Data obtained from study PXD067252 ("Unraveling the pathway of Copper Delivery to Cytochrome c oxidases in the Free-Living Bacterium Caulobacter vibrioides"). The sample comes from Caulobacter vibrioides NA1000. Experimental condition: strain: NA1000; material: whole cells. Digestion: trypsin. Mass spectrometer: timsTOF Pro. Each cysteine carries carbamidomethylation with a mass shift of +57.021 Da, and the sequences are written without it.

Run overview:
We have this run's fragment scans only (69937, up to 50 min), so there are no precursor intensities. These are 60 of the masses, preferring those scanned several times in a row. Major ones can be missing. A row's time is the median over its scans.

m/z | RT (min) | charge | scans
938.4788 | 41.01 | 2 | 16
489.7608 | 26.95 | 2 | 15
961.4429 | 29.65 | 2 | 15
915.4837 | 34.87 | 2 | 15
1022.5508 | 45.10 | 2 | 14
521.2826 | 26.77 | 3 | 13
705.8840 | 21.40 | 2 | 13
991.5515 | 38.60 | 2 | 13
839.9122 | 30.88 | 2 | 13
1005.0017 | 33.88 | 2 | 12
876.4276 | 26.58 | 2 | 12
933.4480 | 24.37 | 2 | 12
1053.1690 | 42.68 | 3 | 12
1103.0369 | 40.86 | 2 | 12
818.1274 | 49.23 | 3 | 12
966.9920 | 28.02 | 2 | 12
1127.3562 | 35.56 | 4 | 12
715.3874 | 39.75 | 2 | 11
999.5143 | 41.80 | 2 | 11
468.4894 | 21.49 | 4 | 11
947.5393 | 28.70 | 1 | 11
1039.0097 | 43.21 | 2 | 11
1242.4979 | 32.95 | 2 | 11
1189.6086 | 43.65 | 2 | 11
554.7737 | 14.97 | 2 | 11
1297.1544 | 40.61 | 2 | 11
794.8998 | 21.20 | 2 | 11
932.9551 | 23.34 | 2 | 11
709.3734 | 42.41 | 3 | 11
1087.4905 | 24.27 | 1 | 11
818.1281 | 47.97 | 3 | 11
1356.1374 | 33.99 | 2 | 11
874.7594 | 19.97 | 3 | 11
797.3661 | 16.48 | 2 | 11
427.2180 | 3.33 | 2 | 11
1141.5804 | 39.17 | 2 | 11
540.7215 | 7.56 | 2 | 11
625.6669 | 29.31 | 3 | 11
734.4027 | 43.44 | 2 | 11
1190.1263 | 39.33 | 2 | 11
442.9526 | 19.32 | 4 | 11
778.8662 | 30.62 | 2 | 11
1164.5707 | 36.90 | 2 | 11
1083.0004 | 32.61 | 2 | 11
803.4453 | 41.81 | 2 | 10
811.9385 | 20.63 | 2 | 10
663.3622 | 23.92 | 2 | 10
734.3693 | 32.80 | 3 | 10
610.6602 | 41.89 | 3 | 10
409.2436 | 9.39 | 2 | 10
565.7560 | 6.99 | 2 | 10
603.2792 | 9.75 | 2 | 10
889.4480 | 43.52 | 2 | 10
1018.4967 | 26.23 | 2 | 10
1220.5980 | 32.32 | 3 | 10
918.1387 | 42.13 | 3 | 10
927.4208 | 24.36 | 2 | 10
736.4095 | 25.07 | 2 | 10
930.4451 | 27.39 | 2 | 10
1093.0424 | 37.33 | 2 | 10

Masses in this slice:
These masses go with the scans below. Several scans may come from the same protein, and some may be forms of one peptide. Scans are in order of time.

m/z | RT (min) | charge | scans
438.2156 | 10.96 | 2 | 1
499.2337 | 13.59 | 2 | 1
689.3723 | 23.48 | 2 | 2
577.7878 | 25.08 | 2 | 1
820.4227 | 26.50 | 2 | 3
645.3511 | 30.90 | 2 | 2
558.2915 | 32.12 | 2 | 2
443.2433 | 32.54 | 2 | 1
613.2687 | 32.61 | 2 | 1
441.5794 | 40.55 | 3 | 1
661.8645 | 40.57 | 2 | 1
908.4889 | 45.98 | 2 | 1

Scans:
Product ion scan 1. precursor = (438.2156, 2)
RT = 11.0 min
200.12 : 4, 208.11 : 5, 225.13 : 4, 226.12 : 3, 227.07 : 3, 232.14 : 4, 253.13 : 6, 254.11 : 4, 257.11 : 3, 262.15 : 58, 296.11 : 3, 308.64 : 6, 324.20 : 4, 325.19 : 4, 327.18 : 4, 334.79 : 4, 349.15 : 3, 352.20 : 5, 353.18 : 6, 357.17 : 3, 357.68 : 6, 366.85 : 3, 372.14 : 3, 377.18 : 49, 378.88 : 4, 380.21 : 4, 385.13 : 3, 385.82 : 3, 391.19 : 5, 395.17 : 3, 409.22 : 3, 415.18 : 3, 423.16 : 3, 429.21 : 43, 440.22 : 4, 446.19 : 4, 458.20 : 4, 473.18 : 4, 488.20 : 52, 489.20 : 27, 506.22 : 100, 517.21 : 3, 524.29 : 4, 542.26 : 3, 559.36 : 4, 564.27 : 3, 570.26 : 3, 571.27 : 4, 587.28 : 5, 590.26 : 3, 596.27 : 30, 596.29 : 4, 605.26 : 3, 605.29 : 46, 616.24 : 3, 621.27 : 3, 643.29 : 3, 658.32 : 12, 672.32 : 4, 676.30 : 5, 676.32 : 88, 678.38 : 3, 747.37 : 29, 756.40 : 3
Annotated peaks: 262.15 (y2 +SR) | 377.18 (y3 +D) | 506.22 (y4 +E) | 605.29 (y5 +V) | 676.32 (y6 +A) | 747.37 (y7 +A) | 489.20 (y4-NH3) | 587.28 (y5-H2O) | 658.32 (y6-H2O) | 253.13 (b3-H2O) | 254.11 (b3-NH3) | 352.20 (b4-H2O) | 353.18 (b4-NH3) | 596.27 (b6-H2O) | 429.21 (parent-H2O^2) | 415.18 (internal-AVED)
Top candidate: QAAVEDSR
Estimated probability: 99%
Source protein: DUF1330 domain-containing protein (CCNA_03572, A0A0H3CCJ9)

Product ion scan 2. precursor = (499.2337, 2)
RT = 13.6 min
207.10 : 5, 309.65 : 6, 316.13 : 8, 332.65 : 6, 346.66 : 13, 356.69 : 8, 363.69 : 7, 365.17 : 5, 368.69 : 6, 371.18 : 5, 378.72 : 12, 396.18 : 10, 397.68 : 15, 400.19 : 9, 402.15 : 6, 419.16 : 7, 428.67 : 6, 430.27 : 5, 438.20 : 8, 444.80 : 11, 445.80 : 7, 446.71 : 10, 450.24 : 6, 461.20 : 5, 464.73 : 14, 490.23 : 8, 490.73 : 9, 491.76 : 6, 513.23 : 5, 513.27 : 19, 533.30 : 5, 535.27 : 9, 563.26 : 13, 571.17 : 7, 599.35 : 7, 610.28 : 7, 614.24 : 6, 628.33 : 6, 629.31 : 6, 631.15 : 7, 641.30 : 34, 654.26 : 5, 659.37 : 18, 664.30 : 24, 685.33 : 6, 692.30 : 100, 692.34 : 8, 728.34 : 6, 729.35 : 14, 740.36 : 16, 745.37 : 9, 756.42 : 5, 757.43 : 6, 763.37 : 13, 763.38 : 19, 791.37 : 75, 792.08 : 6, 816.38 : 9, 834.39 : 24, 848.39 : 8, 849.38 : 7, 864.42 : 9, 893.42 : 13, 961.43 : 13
Annotated peaks: 207.10 (y2 +TS) | 834.39 (y7) | 563.26 (b4) | 692.30 (b5 +E) | 346.66 (b5^2) | 791.37 (b6 +V) | 396.18 (b6^2) | 446.71 (b7^2 +T) | 816.38 (y7-H2O) | 438.20 (b7-NH3^2) | 535.27 (a4) | 664.30 (a5) | 763.38 (a6) | 490.23 (parent-H2O^2) | 400.19 (internal-DRQ) | 490.73 (parent-H2O^2 iso1)
Top candidate: YDRQEVTS
Estimated probability: 90%
Source protein: TonB-dependent receptor (CCNA_00858, A0A0H3C6P3)

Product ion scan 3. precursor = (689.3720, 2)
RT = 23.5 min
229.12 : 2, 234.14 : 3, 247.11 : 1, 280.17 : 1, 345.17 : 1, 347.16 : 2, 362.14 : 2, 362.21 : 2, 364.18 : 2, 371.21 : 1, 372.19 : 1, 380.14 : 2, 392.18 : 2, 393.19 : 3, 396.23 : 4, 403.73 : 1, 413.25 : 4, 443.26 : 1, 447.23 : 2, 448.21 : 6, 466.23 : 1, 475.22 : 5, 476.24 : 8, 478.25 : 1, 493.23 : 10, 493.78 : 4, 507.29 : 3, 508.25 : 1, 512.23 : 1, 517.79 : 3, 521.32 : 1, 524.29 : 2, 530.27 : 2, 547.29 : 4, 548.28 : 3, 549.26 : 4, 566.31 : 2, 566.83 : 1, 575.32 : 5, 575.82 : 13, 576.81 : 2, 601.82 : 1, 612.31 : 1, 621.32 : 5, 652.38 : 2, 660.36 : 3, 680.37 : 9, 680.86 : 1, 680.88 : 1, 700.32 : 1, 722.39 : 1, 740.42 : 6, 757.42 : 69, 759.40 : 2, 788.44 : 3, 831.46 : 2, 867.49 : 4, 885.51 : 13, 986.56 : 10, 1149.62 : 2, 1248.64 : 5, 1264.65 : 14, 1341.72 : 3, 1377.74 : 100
Annotated peaks: 234.14 (y2 +SK) | 362.21 (y3 +Q) | 476.24 (y4 +N) | 547.29 (y5 +A) | 660.36 (y6 +L) | 757.42 (y7 +P) | 885.51 (y8 +K) | 443.26 (y8^2) | 986.56 (y9 +T) | 493.78 (y9^2) | 1149.62 (y10 +Y) | 575.32 (y10^2) | 1264.65 (y11 +D) | 229.12 (b2 +LD) | 392.18 (b3 +Y) | 493.23 (b4 +T) | 621.32 (b5 +K) | 831.46 (b7 +PL) | 345.17 (y3-NH3) | 867.49 (y8-H2O) | 566.31 (y10-H2O^2) | 475.22 (b4-H2O) | 364.18 (a3) | 680.37 (parent-H2O^2) | 680.86 (parent-NH3^2) | 1377.74 (parent) | 380.14 (internal-DYT)
Top candidate: LDYTKPLANQSK
Estimated probability: 99%
Source protein: TonB-dependent receptor (CCNA_00858, A0A0H3C6P3)

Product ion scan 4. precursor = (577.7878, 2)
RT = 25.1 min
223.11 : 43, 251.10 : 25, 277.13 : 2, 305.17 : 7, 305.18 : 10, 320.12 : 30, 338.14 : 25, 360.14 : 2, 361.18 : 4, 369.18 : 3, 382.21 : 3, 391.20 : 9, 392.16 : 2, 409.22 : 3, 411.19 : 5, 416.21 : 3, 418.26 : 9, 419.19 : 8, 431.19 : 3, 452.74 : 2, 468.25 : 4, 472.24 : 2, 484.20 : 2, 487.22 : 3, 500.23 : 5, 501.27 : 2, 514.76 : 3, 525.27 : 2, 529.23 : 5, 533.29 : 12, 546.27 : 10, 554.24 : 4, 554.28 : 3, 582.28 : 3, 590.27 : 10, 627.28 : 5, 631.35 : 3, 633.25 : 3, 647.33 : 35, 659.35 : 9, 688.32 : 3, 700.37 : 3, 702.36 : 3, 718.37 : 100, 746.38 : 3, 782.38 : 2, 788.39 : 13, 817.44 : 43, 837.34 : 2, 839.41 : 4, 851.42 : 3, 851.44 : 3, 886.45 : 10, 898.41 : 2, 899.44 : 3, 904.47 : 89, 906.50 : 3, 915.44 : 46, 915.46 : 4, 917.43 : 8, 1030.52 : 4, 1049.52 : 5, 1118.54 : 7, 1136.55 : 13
Annotated peaks: 305.18 (y3 +SAK) | 418.26 (y4 +L) | 533.29 (y5 +D) | 647.33 (y6 +N) | 718.37 (y7 +A) | 817.44 (y8 +V) | 409.22 (y8^2) | 904.47 (y9 +S) | 452.74 (y9^2) | 251.10 (b2 +SY) | 338.14 (b3 +S) | 700.37 (y7-H2O) | 886.45 (y9-H2O) | 1049.52 (y10-H2O) | 525.27 (y10-H2O^2) | 320.12 (b3-H2O) | 419.19 (b4-H2O) | 223.11 (a2)
Top candidate: SYSVANDLSAK
Estimated probability: 99%
Source protein: TonB-dependent receptor (CCNA_00858, A0A0H3C6P3)

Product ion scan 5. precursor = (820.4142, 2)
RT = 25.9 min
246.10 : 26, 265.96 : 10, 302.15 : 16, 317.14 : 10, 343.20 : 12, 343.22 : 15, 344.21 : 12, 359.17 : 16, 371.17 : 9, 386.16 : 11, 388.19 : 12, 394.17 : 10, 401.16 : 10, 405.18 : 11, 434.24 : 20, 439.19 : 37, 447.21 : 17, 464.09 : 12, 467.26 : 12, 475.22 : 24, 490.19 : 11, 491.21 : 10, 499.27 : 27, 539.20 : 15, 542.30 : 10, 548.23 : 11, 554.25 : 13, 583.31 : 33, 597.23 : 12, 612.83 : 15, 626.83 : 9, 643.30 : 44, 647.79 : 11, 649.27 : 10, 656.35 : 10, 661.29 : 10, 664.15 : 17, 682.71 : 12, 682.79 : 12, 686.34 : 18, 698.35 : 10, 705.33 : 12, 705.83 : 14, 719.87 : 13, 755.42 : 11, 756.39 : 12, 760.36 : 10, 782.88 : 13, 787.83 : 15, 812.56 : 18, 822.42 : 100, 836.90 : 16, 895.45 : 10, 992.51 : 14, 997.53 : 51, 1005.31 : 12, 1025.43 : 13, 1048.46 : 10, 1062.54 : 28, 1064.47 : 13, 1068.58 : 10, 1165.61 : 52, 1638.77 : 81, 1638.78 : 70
Annotated peaks: 343.22 (y3 +PAR) | 542.30 (y5 +AQ) | 997.53 (y9) | 499.27 (y9^2) | 1068.58 (y10 +A) | 1165.61 (y11 +P) | 583.31 (y11^2) | 626.83 (y12^2 +S) | 317.14 (b4) | 388.19 (b5 +A) | 475.22 (b6 +S) | 643.30 (b8 +PA) | 554.25 (b7-H2O)
Top candidate: SSAAASPAPVQMAQPAR
Estimated probability: 90%
Source protein: Methyl-accepting chemotaxis protein (CCNA_00437, A0A0H3C5E5)

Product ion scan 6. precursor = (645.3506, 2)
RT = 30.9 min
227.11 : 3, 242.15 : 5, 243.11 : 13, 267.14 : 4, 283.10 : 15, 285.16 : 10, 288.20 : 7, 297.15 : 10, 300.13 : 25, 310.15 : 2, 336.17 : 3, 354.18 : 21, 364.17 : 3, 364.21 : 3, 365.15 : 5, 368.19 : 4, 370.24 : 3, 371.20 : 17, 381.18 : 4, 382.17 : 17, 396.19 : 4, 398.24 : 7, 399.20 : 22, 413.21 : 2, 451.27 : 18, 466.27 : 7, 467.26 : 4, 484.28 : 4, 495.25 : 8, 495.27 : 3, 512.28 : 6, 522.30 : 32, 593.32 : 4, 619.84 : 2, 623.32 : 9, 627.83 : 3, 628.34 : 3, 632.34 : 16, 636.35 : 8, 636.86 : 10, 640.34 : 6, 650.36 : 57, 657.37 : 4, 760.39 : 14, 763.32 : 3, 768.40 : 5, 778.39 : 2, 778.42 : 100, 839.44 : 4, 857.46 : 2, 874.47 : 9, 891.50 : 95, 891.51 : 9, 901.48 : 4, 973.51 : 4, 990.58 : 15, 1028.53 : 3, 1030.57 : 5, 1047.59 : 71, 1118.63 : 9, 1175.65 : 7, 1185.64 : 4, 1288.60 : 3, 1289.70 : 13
Annotated peaks: 288.20 (y2 +LR) | 451.27 (y3 +Y) | 522.30 (y4 +A) | 650.36 (y5 +Q) | 778.42 (y6 +Q) | 891.51 (y7 +I) | 990.58 (y8 +V) | 1047.59 (y9 +G) | 1118.63 (y10 +A) | 1175.65 (y11 +G) | 243.11 (b3 +NGA) | 300.13 (b4 +G) | 399.20 (b5 +V) | 512.28 (b6 +I) | 640.34 (b7 +Q) | 768.40 (b8 +Q) | 839.44 (b9 +A) | 874.47 (y7-NH3) | 1030.57 (y9-NH3) | 283.10 (b4-NH3) | 381.18 (b5-H2O) | 382.17 (b5-NH3) | 495.25 (b6-NH3) | 371.20 (a5) | 636.35 (parent-H2O^2) | 1289.70 (parent) | 285.16 (internal-GAGV) | 398.24 (internal-GVIQ) | 636.86 (parent-H2O^2 iso1)
Top candidate: NGAGVIQQAYLR
Estimated probability: 99%
Source protein: TonB-dependent receptor (CCNA_00858, A0A0H3C6P3)

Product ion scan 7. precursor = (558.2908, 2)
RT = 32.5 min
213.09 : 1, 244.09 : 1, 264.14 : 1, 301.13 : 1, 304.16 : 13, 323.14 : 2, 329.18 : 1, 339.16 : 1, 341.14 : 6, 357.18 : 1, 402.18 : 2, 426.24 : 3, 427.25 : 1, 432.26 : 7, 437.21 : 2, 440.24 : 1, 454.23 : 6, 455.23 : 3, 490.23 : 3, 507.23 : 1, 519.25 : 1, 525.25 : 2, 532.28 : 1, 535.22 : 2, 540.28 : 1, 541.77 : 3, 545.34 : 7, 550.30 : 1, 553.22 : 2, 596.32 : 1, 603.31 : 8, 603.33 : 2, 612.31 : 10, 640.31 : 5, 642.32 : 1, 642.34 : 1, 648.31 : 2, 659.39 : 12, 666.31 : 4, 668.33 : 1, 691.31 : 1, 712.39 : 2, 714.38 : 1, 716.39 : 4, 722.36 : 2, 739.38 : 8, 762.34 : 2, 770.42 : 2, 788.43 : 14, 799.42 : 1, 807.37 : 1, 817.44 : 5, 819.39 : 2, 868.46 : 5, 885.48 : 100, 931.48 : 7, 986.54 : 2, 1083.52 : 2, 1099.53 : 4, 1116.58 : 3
Annotated peaks: 432.26 (y3 +WVK) | 545.34 (y4 +L) | 659.39 (y5 +N) | 788.43 (y6 +E) | 885.48 (y7 +P) | 770.42 (y6-H2O) | 868.46 (y7-NH3) | 213.09 (b2-H2O) | 553.22 (b5-H2O) | 666.31 (b6-H2O) | 244.09 (internal-EN) | 339.16 (internal-ENL-H2O) | 341.14 (internal-PEN) | 357.18 (internal-ENL) | 454.23 (internal-PENL) | 640.31 (internal-PENLW) | 739.38 (internal-PENLWV)
Top candidate: ETPENLWVK
Estimated probability: 99%
Source protein: Acetyl-coenzyme A carboxylase carboxyl transferase subunit beta (accD, B8H660)

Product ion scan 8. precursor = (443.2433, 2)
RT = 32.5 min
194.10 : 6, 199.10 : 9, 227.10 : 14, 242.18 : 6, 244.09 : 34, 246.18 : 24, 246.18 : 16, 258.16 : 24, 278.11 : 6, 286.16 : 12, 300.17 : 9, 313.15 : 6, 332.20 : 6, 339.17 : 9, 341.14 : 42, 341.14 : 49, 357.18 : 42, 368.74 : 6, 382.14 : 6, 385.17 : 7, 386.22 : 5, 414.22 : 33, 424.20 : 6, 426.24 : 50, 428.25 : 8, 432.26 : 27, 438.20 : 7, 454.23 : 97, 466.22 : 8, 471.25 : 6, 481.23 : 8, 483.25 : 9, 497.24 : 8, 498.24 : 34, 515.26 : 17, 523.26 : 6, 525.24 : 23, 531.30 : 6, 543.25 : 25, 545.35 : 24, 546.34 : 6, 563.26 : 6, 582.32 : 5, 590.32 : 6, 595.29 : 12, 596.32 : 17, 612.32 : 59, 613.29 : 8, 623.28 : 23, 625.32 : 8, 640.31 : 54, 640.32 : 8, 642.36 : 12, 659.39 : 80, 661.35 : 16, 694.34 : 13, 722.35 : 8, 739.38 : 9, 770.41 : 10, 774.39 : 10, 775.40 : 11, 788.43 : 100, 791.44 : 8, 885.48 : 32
Relative to scan 7, the neutral mass is about 230.10 Da lighter. Shared peaks include that scan's y3, y4, y5 and y6.
Annotated peaks: 246.18 (y2 +VK) | 432.26 (y3 +W) | 545.35 (y4 +L) | 659.39 (y5 +N) | 788.43 (y6 +E) | 227.10 (b2 +PE) | 341.14 (b3 +N) | 454.23 (b4 +L) | 640.31 (b5 +W) | 739.38 (b6 +V) | 642.36 (y5-NH3) | 770.41 (y6-H2O) | 623.28 (b5-NH3) | 722.35 (b6-NH3) | 313.15 (a3) | 426.24 (a4) | 612.32 (a5) | 885.48 (parent) | 244.09 (internal-EN) | 258.16 (internal-WV-CO) | 286.16 (internal-WV) | 339.17 (internal-ENL-H2O) | 357.18 (internal-ENL) | 414.22 (internal-NLW) | 543.25 (internal-ENLW)
Top candidate: PENLWVK
Estimated probability: 99%
Source protein: Acetyl-coenzyme A carboxylase carboxyl transferase subunit beta (accD, B8H660)

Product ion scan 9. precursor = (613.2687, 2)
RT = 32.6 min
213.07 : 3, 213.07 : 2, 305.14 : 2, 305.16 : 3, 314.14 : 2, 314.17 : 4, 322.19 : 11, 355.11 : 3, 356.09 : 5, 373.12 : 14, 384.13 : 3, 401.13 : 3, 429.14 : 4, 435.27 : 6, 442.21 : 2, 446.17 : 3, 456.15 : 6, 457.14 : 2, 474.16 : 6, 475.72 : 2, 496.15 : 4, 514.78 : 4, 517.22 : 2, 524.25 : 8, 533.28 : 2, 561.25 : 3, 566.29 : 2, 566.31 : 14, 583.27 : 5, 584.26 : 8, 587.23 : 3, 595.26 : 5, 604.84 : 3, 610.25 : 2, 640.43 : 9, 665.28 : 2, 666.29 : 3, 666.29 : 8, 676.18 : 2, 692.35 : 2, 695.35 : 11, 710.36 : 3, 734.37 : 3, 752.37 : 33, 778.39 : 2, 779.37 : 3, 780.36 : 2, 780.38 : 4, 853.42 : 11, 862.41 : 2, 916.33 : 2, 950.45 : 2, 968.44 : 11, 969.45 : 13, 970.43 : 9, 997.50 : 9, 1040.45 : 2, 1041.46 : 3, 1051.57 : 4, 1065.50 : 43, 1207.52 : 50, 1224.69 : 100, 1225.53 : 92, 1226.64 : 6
Annotated peaks: 322.19 (y2 +FR) | 435.27 (y3 +I) | 566.31 (y4 +M) | 695.35 (y5 +E) | 752.37 (y6 +G) | 853.42 (y7 +T) | 968.44 (y8 +D) | 1065.50 (y9 +P) | 373.12 (b3 +CPD) | 474.16 (b4 +T) | 305.16 (y2-NH3) | 734.37 (y6-H2O) | 950.45 (y8-H2O) | 475.72 (y8-H2O^2) | 524.25 (y9-H2O^2) | 355.11 (b3-H2O) | 456.15 (b4-H2O) | 446.17 (a4) | 1225.53 (parent) | 969.45 (y8 iso1)
Top candidate: CPDTGEMIFR
Estimated probability: 99%
Source protein: Acetyl-coenzyme A carboxylase carboxyl transferase subunit beta (accD, B8H660)

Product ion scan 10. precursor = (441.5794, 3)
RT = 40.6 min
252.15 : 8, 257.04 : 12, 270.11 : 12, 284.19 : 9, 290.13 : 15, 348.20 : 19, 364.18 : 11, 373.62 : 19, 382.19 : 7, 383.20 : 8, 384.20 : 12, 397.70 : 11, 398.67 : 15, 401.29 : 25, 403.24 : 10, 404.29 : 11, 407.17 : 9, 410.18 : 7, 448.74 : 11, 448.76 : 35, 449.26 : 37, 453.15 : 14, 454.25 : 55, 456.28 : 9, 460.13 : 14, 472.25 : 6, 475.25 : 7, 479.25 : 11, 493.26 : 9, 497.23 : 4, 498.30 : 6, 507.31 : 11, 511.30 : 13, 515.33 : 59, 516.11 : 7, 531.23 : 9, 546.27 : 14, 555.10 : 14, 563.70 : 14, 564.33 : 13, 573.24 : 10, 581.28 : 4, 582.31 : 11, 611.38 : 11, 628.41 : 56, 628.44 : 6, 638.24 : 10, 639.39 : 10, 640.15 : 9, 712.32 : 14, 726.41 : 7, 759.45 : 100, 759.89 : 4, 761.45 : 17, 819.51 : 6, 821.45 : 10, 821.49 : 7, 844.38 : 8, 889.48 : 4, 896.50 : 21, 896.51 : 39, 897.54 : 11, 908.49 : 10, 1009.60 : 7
Annotated peaks: 401.29 (y3 +LIR) | 515.33 (y4 +N) | 628.41 (y5 +L) | 759.45 (y6 +M) | 896.51 (y7 +H) | 448.76 (y7^2) | 1009.60 (y8 +I) | 498.30 (y4-NH3) | 611.38 (y5-NH3) | 546.27 (b5-H2O) | 348.20 (internal-PIH) | 382.19 (internal-IHM) | 472.25 (internal-MLNL) | 479.25 (internal-PIHM)
Top candidate: DTPIHMLNLIR
Estimated probability: 99%
Source protein: DUF1330 domain-containing protein (CCNA_03572, A0A0H3CCJ9)

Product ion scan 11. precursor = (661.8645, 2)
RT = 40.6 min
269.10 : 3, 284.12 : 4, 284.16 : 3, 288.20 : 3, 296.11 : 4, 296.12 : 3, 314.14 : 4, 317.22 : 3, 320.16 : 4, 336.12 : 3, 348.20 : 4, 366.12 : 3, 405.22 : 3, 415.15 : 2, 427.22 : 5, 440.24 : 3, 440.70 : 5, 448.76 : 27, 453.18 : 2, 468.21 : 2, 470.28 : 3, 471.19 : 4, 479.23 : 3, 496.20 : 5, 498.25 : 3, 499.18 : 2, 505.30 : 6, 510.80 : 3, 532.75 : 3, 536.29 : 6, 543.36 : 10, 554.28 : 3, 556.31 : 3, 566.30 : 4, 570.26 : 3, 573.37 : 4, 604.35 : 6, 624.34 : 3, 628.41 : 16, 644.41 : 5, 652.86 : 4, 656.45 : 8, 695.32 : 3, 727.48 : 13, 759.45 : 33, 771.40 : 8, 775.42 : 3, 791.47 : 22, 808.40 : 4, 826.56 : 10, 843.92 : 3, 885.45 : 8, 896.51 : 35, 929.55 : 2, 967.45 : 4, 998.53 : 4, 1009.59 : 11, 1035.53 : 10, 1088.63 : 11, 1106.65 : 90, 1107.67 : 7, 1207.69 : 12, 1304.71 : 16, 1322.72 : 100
The same neutral mass as scan 10, at another charge and at about the same time. The peaks in common include that scan's y5, y6, y7, y7^2 and y8.
Annotated peaks: 288.20 (y2 +IR) | 628.41 (y5 +LNL) | 759.45 (y6 +M) | 896.51 (y7 +H) | 448.76 (y7^2) | 1009.59 (y8 +I) | 505.30 (y8^2) | 1106.65 (y9 +P) | 1207.69 (y10 +T) | 604.35 (y10^2) | 314.14 (b3 +DTP) | 427.22 (b4 +I) | 695.32 (b6 +HM) | 808.40 (b7 +L) | 1035.53 (b9 +NL) | 440.24 (y7-NH3^2) | 296.12 (b3-H2O) | 566.30 (b10-NH3^2) | 652.86 (parent-H2O^2) | 1322.72 (parent) | 348.20 (internal-PIH)
Top candidate: DTPIHMLNLIR
Estimated probability: 99%
Source protein: DUF1330 domain-containing protein (CCNA_03572, A0A0H3CCJ9)

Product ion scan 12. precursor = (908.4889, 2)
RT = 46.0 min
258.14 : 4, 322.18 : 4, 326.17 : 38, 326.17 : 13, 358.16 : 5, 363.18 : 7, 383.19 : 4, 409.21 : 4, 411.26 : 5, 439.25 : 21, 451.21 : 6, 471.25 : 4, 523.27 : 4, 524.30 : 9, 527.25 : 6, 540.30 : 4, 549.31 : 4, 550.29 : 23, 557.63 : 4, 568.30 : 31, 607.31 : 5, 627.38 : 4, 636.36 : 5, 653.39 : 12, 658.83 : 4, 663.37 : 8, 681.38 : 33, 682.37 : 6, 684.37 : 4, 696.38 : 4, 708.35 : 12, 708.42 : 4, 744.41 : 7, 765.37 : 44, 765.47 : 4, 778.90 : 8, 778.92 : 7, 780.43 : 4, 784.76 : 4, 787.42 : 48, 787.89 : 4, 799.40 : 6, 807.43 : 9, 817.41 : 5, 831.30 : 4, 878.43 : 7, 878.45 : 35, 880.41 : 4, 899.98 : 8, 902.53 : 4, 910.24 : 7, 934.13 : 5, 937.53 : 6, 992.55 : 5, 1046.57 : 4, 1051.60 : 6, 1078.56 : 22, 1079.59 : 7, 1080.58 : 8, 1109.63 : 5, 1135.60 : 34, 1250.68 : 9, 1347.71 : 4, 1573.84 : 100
Annotated peaks: 363.18 (y3 +MGR) | 607.31 (y5 +LM) | 708.35 (y6 +T) | 765.37 (y7 +G) | 878.45 (y8 +L) | 1078.56 (y10 +SL) | 1135.60 (y11 +G) | 1573.84 (y15) | 787.42 (y15^2) | 568.30 (b5) | 681.38 (b6 +L) | 1051.60 (b10) | 778.92 (y15-NH3^2) | 322.18 (b3-H2O) | 451.21 (b4-H2O) | 550.29 (b5-H2O) | 663.37 (b6-H2O) | 807.43 (b8-H2O) | 540.30 (a5) | 653.39 (a6) | 899.98 (parent-NH3^2) | 326.17 (internal-PEV) | 439.25 (internal-LPEV)
Top candidate: ELPEVLGSLLGTLMMGR
Estimated probability: 99%
Source protein: Acetyl-coenzyme A carboxylase carboxyl transferase subunit beta (accD, B8H660)

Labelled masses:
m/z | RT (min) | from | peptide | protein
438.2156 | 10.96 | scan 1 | QAAVEDSR | DUF1330 domain-containing protein (A0A0H3CCJ9)
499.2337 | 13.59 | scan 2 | YDRQEVTS | TonB-dependent receptor (A0A0H3C6P3)
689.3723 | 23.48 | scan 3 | LDYTKPLANQSK | TonB-dependent receptor (A0A0H3C6P3)
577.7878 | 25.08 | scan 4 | SYSVANDLSAK | TonB-dependent receptor (A0A0H3C6P3)
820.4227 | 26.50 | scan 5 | SSAAASPAPVQMAQPAR | Methyl-accepting chemotaxis protein (A0A0H3C5E5)
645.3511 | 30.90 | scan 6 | NGAGVIQQAYLR | TonB-dependent receptor (A0A0H3C6P3)
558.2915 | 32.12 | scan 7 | ETPENLWVK | accD
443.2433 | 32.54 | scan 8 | PENLWVK | accD
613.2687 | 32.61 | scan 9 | CPDTGEMIFR | accD
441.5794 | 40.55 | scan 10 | DTPIHMLNLIR | DUF1330 domain-containing protein (A0A0H3CCJ9)
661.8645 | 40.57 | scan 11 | DTPIHMLNLIR | DUF1330 domain-containing protein (A0A0H3CCJ9)
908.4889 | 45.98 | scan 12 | ELPEVLGSLLGTLMMGR | accD

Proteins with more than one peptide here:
- Scans 1, 10 and 11: 2 peptides of DUF1330 domain-containing protein (CCNA_03572, A0A0H3CCJ9). These scans cover residues 20-30 and 121-128 of its 143 residues.
- Scans 2, 3, 4 and 6: 4 peptides of TonB-dependent receptor (CCNA_00858, A0A0H3C6P3). These scans cover residues 71-81, 211-218, 287-298 and 371-382 of its 737 residues.
- Scans 7, 8, 9 and 12: 4 peptides of Acetyl-coenzyme A carboxylase carboxyl transferase subunit beta (accD, B8H660). These scans cover residues 40-58 and 286-302 of its 307 residues.